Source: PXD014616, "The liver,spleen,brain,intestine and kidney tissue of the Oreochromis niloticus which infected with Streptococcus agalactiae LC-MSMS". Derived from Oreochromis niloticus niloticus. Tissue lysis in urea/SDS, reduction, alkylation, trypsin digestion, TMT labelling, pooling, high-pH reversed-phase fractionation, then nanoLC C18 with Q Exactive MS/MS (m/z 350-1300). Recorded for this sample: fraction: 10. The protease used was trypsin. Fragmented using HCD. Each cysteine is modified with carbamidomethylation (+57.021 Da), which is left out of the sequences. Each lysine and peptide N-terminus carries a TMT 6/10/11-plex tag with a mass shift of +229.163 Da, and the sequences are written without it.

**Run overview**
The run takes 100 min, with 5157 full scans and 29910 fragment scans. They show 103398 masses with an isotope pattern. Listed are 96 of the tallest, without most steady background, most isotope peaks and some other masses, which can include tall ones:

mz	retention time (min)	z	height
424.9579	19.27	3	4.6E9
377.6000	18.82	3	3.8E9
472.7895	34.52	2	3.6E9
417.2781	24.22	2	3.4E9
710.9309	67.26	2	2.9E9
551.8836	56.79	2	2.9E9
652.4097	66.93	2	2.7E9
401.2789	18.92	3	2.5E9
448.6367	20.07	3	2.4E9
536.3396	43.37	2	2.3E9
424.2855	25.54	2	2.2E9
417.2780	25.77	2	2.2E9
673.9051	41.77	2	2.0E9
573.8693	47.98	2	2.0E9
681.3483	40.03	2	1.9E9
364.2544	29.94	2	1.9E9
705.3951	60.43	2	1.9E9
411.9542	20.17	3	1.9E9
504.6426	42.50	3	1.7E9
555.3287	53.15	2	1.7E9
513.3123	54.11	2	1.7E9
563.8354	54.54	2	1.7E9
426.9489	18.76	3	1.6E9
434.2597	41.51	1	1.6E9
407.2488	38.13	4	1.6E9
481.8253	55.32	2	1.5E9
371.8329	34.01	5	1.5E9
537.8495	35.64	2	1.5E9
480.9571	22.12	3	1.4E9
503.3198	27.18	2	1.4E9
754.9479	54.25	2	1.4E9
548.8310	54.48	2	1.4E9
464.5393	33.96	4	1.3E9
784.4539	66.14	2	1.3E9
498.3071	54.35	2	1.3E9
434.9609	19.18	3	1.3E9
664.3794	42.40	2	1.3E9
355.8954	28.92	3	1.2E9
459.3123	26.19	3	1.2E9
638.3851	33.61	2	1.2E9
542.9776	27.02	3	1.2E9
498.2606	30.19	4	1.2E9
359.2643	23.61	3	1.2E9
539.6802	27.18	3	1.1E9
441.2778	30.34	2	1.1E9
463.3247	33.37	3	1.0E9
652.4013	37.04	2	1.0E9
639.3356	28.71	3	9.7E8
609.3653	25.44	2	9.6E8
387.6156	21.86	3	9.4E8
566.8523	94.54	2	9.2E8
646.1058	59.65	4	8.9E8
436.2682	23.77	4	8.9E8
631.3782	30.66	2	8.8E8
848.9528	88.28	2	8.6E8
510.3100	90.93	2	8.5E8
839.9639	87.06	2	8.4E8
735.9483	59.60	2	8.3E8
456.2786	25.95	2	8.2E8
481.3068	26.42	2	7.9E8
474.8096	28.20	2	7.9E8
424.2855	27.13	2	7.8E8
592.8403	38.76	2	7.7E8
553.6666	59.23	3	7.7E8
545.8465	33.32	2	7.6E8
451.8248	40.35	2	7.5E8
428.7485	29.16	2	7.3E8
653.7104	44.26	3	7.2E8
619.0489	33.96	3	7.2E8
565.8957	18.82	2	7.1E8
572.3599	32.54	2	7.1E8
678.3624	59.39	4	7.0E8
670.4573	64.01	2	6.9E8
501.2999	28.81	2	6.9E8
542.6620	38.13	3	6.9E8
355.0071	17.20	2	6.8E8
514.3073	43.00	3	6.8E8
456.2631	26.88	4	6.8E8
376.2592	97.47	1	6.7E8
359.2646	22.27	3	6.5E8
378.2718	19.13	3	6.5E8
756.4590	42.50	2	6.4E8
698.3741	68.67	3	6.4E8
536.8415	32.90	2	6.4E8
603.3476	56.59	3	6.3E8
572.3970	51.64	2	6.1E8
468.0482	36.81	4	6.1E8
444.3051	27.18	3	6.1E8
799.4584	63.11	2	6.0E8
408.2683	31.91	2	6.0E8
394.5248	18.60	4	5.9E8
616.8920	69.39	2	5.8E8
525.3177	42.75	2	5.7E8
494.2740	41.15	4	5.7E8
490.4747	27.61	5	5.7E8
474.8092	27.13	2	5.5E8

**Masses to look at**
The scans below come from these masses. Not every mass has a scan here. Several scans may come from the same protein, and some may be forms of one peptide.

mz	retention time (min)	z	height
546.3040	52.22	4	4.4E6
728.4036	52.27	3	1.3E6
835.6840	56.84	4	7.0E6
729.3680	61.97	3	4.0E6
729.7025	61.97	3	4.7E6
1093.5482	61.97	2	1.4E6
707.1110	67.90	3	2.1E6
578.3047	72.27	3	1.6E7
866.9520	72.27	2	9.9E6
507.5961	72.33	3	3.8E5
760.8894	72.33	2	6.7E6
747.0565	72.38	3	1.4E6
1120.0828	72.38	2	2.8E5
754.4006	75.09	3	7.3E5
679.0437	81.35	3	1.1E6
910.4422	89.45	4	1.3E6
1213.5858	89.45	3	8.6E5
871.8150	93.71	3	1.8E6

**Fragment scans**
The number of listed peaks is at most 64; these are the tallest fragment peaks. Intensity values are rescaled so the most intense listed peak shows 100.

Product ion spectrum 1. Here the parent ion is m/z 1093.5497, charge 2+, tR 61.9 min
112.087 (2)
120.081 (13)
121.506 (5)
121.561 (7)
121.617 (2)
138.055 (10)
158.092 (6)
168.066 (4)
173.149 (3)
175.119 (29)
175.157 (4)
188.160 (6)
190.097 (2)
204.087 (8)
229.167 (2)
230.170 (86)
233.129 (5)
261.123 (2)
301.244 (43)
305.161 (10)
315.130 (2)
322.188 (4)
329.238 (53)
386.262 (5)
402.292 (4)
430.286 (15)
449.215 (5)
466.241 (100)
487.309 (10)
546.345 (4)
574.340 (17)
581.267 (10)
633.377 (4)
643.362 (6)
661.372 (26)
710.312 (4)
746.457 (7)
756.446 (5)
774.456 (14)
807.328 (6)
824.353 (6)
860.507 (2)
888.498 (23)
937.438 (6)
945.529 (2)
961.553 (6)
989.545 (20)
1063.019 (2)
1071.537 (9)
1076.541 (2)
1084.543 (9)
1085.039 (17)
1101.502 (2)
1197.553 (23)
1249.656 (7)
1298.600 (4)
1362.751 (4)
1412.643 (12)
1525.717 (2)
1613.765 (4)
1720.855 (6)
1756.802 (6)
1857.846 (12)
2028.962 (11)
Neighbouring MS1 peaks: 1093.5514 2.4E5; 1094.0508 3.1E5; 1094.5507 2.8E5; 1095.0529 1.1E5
What each peak is:
y1 175.119
y2 322.188
y4 466.241
y5 581.267
y6 710.312
y7 824.353
y8 937.438
y10 1197.553
y11 1298.600
y12 1412.643
y13 1525.717
y16 1756.802
y17 1857.846
b1 329.238
b2 430.286
b3 487.309
b4 574.340
b5 661.372
b6 774.456
b7 888.498
b8 989.545
b10 1249.656
b11 1362.751
b14 1720.855
y1-NH3 158.092
y2-NH3 305.161
y4-NH3 449.215
y7-NH3 807.328
b5-H2O 643.362
b6-H2O 756.446
a1 301.244
a2 402.292
a4 546.345
a5 633.377
a6 746.457
a7 860.507
a8 961.553
precursor-H2O++ 1084.543
precursor-NH3++ 1085.039
PY-CO internal 233.129
PY internal 261.123
immonium R-NH3 112.087
immonium F 120.081
tag ion 230.170
Candidate peptides: {"VTGSSINTPYLNEDGSFR": "99%"}
Protein: MHC class II antigen alpha chain (Orni-DAA, A0A6M3RIP1)

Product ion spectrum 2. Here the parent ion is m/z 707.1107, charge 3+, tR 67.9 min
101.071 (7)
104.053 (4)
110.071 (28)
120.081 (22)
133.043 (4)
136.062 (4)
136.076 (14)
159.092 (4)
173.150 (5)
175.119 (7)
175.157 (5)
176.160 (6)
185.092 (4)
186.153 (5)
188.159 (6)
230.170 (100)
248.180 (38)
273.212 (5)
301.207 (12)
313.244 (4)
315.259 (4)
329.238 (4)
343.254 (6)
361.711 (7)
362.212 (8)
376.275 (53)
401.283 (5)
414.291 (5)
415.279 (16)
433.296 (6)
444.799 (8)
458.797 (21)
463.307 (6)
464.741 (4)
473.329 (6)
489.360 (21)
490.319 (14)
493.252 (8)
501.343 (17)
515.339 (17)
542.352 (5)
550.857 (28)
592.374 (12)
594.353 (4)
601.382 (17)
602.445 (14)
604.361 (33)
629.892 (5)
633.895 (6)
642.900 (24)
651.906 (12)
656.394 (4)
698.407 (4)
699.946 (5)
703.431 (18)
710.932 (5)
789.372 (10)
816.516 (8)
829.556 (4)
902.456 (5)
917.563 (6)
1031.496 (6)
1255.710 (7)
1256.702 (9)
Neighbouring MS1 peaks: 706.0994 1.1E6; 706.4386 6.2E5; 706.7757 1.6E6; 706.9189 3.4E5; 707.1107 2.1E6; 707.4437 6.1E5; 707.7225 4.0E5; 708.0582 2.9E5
What each peak is:
y1 376.275
y2 490.319
y3 604.361
y4 703.431
y5 816.516
y6 917.563
b3 829.556
b3++ 415.279
b4++ 458.797
b5++ 515.339
b6++ 550.857
b7++ 601.382
b8++ 651.906
b7-H2O++ 592.374
b8-H2O++ 642.900
tag ion 230.170
Candidate peptides: {"KLESIATTLVNNK with an M+1 precursor": "99%"}
Protein: Ankyrin repeat and FYVE domain containing 1 (ANKFY1, I3KLT0)

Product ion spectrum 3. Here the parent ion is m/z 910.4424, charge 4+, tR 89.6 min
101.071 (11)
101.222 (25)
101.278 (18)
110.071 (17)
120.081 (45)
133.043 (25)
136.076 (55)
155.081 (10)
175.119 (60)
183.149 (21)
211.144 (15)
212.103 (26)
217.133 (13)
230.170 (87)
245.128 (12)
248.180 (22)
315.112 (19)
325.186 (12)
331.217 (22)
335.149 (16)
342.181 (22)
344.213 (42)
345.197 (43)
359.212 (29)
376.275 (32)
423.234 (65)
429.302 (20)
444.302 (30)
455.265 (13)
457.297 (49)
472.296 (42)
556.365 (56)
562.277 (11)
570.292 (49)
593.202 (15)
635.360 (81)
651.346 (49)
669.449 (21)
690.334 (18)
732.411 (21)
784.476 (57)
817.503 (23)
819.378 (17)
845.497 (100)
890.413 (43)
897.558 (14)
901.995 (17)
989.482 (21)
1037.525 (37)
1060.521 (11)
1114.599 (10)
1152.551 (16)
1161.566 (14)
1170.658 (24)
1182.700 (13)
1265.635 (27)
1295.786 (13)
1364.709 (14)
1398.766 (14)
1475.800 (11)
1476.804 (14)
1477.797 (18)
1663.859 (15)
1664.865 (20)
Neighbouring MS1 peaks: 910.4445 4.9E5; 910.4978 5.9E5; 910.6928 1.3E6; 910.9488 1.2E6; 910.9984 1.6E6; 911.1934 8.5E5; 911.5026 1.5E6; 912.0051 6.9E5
What each peak is:
y1 175.119
y2 335.149
y4 562.277
y5 690.334
y6 819.378
y7 890.413
y8 989.482
y9 1060.521
y10 1161.566
b1 359.212
b2 472.296
b3 635.360
b4 732.411
b5 845.497
a1 331.217
a2 444.302
a5 817.503
CPG internal 315.112
PPF internal 342.181
LPPF internal 455.265
PPFID internal 570.292
PGCYD internal 593.202
immonium Q 101.071
immonium F 120.081
immonium C(cam) 133.043
immonium Y 136.076
tag ion 230.170
Candidate peptides: {"EIYPLPPFIDPITCPGCYDTAVAEQQVCR": "99%"}
Protein: MHC class II antigen alpha chain (Orni-DAA, A0A6M3RIP1)

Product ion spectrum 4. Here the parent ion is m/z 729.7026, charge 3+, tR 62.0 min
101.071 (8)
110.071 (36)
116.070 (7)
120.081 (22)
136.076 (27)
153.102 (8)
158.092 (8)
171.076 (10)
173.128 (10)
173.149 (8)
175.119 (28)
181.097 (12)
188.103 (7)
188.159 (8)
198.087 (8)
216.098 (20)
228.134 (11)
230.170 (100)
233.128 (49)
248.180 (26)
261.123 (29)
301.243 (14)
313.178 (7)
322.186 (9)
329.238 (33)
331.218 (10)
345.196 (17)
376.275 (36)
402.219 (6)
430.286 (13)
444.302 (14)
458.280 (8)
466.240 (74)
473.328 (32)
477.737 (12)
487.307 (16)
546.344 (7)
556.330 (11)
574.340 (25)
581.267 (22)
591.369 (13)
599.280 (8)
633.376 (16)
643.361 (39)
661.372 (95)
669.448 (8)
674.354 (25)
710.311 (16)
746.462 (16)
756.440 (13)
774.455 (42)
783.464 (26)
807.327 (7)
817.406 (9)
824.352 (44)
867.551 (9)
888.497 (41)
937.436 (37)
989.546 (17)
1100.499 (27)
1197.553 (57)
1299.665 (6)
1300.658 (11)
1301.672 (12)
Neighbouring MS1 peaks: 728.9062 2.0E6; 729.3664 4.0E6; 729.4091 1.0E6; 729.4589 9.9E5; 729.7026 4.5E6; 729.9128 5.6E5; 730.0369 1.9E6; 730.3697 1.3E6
What each peak is:
y1 175.119
y2 322.186
y4 466.240
y5 581.267
y6 710.311
y7 824.352
y8 937.436
y9 1100.499
y10 1197.553
y10++ 599.280
b1 329.238
b2 430.286
b3 487.307
b4 574.340
b5 661.372
b6 774.455
b7 888.497
b8 989.546
y1-NH3 158.092
y7-NH3 807.327
b4-H2O 556.330
b5-H2O 643.361
b6-H2O 756.440
a1 301.243
a4 546.344
a5 633.376
a6 746.462
NT-CO internal 188.103
NT-H2O internal 198.087
NT internal 216.098
IN internal 228.134
PY-CO internal 233.128
PY internal 261.123
immonium F 120.081
immonium Y 136.076
tag ion 230.170
Candidate peptides: {"VTGSSINTPYLNEDGSFR with an M+1 precursor": "99%"}
Protein: MHC class II antigen alpha chain (Orni-DAA, A0A6M3RIP1)

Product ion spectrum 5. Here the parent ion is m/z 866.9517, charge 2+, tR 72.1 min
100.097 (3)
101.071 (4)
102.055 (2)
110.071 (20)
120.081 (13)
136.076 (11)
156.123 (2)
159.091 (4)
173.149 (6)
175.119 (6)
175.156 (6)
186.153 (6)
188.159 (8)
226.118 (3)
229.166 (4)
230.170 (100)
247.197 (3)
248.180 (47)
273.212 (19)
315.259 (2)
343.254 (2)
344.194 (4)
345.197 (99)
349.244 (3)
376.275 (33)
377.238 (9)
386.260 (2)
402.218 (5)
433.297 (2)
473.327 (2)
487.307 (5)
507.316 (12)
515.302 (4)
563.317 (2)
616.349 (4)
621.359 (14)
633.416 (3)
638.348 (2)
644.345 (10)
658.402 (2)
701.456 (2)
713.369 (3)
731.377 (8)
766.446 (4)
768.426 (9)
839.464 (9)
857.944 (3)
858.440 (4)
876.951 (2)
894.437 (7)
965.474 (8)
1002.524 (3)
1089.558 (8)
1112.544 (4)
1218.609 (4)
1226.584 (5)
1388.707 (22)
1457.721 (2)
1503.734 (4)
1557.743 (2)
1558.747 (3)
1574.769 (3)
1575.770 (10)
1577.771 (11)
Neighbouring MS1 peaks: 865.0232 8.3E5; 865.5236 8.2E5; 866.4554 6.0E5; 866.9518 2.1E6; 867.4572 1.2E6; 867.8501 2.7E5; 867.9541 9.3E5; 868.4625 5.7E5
What each peak is:
y1 376.275
y2 507.316
y3 621.359
y4 768.426
y5 839.464
y6 1002.524
y7 1089.558
y8 1218.609
y10 1388.707
b1 345.197
b2 402.218
b3 515.302
b4 644.345
b5 731.377
b6 894.437
b7 965.474
b8 1112.544
b9 1226.584
b5-H2O 713.369
a3 487.307
a4 616.349
precursor-H2O++ 857.944
precursor-NH3++ 858.440
immonium E 102.055
immonium F 120.081
immonium Y 136.076
tag ion 230.170
Candidate peptides: {"N[+0.9840]GLESYAFNMK": "99%"}
Protein: Heat shock protein 8 (HSPA8, I3JAU8)

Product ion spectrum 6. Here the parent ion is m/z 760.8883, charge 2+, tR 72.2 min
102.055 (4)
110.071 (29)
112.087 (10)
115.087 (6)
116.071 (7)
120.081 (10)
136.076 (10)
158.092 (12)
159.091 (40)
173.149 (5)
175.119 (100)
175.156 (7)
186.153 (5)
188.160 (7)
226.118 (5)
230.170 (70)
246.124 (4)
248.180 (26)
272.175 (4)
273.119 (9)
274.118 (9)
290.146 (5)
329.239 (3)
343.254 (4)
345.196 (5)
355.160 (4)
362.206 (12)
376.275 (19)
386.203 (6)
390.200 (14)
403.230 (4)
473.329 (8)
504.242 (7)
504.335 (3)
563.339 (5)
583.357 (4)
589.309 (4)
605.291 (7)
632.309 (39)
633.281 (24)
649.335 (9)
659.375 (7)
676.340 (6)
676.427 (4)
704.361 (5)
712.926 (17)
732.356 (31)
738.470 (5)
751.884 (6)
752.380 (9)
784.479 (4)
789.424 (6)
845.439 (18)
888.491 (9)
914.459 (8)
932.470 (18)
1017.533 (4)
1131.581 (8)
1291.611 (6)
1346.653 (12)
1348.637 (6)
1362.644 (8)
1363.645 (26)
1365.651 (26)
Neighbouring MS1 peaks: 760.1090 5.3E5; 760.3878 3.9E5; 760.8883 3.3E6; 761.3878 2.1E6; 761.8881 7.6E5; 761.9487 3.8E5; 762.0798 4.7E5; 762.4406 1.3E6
What each peak is:
y1 175.119
y2 290.146
y3 403.230
y4 589.309
y5 676.340
y6 789.424
y7 888.491
y8 1017.533
y9 1131.581
b1 390.200
b2 504.242
b3 633.281
b4 732.356
b5 845.439
b6 932.470
b9 1346.653
y1-NH3 158.092
y2-NH3 273.119
y3-NH3 386.203
b6-H2O 914.459
a1 362.206
a3 605.291
a4 704.361
precursor-H2O++ 751.884
precursor-NH3++ 752.380
SW-CO internal 246.124
SW internal 274.118
immonium E 102.055
immonium R-NH3 112.087
immonium W 159.091
tag ion 230.170
Candidate peptides: {"CNEVISWLDR": "99%"}
Protein: a variant or close relative of Heat shock protein 8 (HSPA8, I3JAU8)

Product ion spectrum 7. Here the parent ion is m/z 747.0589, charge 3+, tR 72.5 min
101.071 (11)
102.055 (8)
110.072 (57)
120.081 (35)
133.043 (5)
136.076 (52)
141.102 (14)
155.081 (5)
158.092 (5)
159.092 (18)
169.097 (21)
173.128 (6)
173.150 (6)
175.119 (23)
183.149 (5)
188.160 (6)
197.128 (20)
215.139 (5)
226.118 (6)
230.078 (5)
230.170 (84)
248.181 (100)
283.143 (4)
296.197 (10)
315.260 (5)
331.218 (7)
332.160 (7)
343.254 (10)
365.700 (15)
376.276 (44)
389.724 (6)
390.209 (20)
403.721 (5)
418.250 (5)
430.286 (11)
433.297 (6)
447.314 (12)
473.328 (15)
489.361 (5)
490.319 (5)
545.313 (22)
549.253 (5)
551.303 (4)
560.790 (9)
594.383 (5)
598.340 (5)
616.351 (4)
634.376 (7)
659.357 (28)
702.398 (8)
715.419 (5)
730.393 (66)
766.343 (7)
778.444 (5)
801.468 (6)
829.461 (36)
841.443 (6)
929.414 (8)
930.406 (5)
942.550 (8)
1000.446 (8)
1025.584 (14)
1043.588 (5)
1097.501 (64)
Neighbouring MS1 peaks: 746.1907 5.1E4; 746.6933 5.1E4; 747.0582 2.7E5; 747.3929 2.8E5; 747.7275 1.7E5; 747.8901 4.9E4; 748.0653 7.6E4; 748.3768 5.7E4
What each peak is:
y1 175.119
y3 390.209
y6 766.343
y7 929.414
y8 1000.446
y9 1097.501
y9++ 549.253
b1 331.218
b2 430.286
b3 545.313
b4 659.357
b5 730.393
b6 829.461
b7 942.550
b8 1043.588
y1-NH3 158.092
b8-H2O 1025.584
a5 702.398
a6 801.468
PA-CO internal 141.102
PA internal 169.097
VP internal 197.128
IT internal 215.139
N[+0.9840]N internal 230.078
PAY internal 332.160
immonium Q 101.071
immonium F 120.081
immonium Y 136.076
tag ion 230.170
Candidate peptides: {"TVN[+0.9840]NAVITVPAYFNDSQR": "98%"}
Protein: Heat shock protein 8 (HSPA8, I3JAU8)

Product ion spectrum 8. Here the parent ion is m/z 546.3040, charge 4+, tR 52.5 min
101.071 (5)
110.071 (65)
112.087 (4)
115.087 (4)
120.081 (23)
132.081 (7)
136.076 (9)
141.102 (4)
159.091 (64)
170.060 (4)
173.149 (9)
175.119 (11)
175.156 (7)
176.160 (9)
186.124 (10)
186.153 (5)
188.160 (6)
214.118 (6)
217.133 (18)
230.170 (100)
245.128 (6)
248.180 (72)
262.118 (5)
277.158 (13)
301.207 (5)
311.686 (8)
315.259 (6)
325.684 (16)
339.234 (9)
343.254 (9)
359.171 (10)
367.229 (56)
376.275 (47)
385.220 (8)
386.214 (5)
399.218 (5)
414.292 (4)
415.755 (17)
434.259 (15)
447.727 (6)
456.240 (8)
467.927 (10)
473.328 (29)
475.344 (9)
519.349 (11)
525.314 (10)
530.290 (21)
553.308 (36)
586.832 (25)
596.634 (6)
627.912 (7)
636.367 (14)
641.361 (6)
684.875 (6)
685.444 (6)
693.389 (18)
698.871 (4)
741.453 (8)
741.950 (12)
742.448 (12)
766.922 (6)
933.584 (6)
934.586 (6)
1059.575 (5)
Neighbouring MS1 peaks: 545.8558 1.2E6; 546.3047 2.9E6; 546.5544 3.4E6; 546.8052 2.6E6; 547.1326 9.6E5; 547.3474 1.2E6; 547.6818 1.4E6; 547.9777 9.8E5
What each peak is:
y1 376.275
y2 473.328
y5++ 415.755
y7 1059.575
y7++ 530.290
y8++ 586.832
y9++ 636.367
y10++ 693.389
y11++ 766.922
b1 367.229
b2 553.308
b2++ 277.158
b3++ 325.684
b4++ 399.218
b5++ 456.240
y10-NH3++ 684.875
b5-NH3++ 447.727
a1 339.234
a2 525.314
NV-CO internal 186.124
NV internal 214.118
PF-CO internal 217.133
PF internal 245.128
FN internal 262.118
PFN internal 359.171
immonium H 110.071
immonium R-NH3 112.087
immonium F 120.081
immonium W 159.091
tag ion 230.170
Candidate peptides: {"HWPFNVINDNSRPK": "99%"}
Protein: Heat shock protein 8 (HSPA8, I3JAU8)

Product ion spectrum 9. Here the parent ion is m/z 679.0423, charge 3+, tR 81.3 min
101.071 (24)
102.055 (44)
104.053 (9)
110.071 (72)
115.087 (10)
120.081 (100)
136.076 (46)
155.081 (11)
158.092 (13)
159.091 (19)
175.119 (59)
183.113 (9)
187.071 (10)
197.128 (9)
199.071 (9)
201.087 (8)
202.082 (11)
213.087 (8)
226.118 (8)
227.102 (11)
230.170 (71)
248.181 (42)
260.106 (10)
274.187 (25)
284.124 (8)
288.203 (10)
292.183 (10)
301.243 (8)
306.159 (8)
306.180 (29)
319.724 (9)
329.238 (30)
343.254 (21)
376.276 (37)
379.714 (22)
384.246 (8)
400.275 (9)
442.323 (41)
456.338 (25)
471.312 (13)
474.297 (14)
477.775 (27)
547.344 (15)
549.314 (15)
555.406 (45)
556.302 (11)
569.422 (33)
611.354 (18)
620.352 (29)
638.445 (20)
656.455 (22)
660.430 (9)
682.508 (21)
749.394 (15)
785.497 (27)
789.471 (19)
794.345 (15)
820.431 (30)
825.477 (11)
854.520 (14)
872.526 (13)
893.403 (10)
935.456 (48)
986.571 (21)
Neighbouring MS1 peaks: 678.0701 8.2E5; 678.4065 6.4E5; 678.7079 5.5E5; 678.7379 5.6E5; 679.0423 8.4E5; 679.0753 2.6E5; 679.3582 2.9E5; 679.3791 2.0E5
What each peak is:
y1 175.119
y2 288.203
y4 549.314
y5 620.352
y6 749.394
y7 820.431
y8 935.456
b1 329.238
b2 442.323
b3 555.406
b4 656.455
b5 785.497
b6 872.526
b7 986.571
y1-NH3 158.092
b4-H2O 638.445
b6-H2O 854.520
a1 301.243
immonium E 102.055
immonium F 120.081
tag ion 230.170
Candidate peptides: {"VLLTESNIDAEAFNLR with an M+1 precursor": "99%"}
Protein: Ankyrin repeat and FYVE domain containing 1 (ANKFY1, I3KLT0)

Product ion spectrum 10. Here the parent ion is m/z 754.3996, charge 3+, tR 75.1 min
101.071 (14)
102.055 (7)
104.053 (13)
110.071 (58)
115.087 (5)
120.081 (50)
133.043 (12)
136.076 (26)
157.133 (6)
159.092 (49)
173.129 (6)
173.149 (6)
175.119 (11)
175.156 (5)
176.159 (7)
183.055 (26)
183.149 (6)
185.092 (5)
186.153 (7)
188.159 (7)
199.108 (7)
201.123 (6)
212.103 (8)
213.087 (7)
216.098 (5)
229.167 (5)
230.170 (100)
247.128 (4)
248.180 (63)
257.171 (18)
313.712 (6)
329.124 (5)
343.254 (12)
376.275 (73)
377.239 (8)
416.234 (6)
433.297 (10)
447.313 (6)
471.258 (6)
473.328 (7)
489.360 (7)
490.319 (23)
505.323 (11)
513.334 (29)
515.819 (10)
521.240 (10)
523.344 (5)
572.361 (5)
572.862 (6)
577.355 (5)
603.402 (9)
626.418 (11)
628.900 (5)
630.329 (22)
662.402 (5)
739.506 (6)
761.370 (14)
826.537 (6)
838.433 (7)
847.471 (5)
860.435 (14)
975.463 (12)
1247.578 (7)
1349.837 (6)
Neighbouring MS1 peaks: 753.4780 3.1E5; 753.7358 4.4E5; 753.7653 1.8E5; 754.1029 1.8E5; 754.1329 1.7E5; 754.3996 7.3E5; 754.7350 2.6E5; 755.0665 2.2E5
What each peak is:
y1 376.275
y2 513.334
y2++ 257.171
y3 626.418
y3++ 313.712
y4 739.506
y5 826.537
b2 416.234
b4 630.329
b5 761.370
b6 860.435
b7 975.463
b10 1247.578
immonium Q 101.071
immonium M 104.053
immonium H 110.071
immonium W 159.092
tag ion 230.170
Candidate peptides: {"ADVDMVDQSGWSLLHK with an M+2 precursor": "99%"}
Protein: Ankyrin repeat and FYVE domain containing 1 (ANKFY1, I3KLT0)

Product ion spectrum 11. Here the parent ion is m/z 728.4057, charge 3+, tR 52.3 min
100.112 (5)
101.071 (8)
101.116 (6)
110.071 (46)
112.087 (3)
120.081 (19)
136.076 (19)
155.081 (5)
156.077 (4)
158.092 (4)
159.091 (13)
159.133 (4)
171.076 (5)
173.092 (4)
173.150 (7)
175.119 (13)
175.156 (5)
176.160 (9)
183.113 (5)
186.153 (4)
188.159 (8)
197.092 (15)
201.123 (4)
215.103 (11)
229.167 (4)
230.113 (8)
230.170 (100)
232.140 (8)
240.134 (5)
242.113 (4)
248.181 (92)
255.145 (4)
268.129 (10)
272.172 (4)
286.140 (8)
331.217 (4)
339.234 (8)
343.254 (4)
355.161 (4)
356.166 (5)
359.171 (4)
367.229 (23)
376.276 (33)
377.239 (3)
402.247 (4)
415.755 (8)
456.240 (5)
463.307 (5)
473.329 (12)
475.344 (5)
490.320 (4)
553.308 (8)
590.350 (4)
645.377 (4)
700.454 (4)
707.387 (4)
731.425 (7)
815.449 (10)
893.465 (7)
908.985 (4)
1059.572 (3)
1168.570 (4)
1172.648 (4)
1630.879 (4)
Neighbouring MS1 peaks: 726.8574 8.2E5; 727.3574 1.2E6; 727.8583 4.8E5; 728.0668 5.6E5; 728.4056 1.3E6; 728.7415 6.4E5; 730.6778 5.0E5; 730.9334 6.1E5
What each peak is:
y1 376.276
y2 473.329
y5++ 415.755
y7 1059.572
y8 1172.648
y12++ 815.449
b1 367.229
b2 553.308
b5++ 456.240
b5-H2O 893.465
a1 339.234
PFN internal 359.171
immonium H 110.071
immonium R-NH3 112.087
immonium F 120.081
immonium W 159.091
tag ion 230.170
Candidate peptides: {"HWPFNVINDNSRPK with an M+1 precursor": "99%"}
Protein: Heat shock protein 8 (HSPA8, I3JAU8)

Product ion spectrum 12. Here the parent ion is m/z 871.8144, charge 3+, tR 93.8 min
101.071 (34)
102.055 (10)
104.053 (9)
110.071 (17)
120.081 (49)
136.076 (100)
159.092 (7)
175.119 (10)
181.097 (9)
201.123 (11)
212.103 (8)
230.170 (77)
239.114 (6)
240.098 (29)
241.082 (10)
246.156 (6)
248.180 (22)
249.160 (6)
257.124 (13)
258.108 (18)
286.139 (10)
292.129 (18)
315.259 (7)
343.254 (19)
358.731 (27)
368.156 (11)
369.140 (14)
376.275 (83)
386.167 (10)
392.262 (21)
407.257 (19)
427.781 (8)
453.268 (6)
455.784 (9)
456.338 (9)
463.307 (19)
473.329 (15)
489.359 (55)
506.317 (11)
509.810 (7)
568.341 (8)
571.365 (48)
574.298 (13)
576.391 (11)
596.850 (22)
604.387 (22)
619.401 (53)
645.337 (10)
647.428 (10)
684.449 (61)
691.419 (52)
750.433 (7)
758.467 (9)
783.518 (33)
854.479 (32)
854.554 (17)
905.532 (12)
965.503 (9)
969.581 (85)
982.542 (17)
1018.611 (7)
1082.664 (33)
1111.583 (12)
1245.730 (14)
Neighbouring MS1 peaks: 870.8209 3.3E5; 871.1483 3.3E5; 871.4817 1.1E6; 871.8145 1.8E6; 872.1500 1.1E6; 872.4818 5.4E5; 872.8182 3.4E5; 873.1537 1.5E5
What each peak is:
y1 376.275
y2 489.359
y3 604.387
y4 691.419
y5 854.479
y6 982.542
y7 1111.583
b1 343.254
b2 456.338
b3 571.365
b4 684.449
b5 783.518
b6 854.554
b7 969.581
b8 1082.664
b9 1245.730
a1 315.259
QE-H2O internal 240.098
QQ internal 257.124
QE internal 258.108
VAD internal 286.139
YQ internal 292.129
QQE-H2O internal 368.156
QQE internal 386.167
immonium Q 101.071
immonium E 102.055
immonium Y 136.076
tag ion 230.170
Candidate peptides: {"LLDIVADLYQQEQYSDLK with an M+1 precursor": "98%"}
Protein: Ankyrin repeat and FYVE domain containing 1 (ANKFY1, I3KLT0)

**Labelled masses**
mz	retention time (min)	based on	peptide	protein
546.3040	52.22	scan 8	HWPFNVINDNSRPK	HSPA8
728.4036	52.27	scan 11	HWPFNVINDNSRPK with an M+1 precursor	HSPA8
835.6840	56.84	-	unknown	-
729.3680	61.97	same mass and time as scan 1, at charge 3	VTGSSINTPYLNEDGSFR	Orni-DAA
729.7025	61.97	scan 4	VTGSSINTPYLNEDGSFR with an M+1 precursor	Orni-DAA
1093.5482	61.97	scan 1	VTGSSINTPYLNEDGSFR	Orni-DAA
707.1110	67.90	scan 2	KLESIATTLVNNK with an M+1 precursor	ANKFY1
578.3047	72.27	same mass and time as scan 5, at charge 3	N[+0.9840]GLESYAFNMK	HSPA8
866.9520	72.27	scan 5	N[+0.9840]GLESYAFNMK	HSPA8
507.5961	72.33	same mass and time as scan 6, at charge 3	CNEVISWLDR	a variant or close relative of HSPA8
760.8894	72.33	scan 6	CNEVISWLDR	a variant or close relative of HSPA8
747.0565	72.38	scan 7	TVN[+0.9840]NAVITVPAYFNDSQR	HSPA8
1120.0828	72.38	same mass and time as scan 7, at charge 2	TVN[+0.9840]NAVITVPAYFNDSQR	HSPA8
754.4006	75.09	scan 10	ADVDMVDQSGWSLLHK with an M+2 precursor	ANKFY1
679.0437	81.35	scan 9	VLLTESNIDAEAFNLR with an M+1 precursor	ANKFY1
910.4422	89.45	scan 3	EIYPLPPFIDPITCPGCYDTAVAEQQVCR	Orni-DAA
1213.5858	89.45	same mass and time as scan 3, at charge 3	EIYPLPPFIDPITCPGCYDTAVAEQQVCR	Orni-DAA
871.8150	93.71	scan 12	LLDIVADLYQQEQYSDLK with an M+1 precursor	ANKFY1

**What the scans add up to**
- Scans 1, 3 and 4: 2 peptides of MHC class II antigen alpha chain (Orni-DAA, A0A6M3RIP1). These scans cover residues 56-84 and 146-163 of its 238 residues.
- Scans 2, 9, 10 and 12: 4 peptides of Ankyrin repeat and FYVE domain containing 1 (ANKFY1, I3KLT0). These scans cover residues 69-86, 282-310 and 997-1012 of its 1176 residues.
- Scans 5, 6, 7, 8 and 11: 4 peptides of Heat shock protein 8 (HSPA8, I3JAU8) or of its close relatives.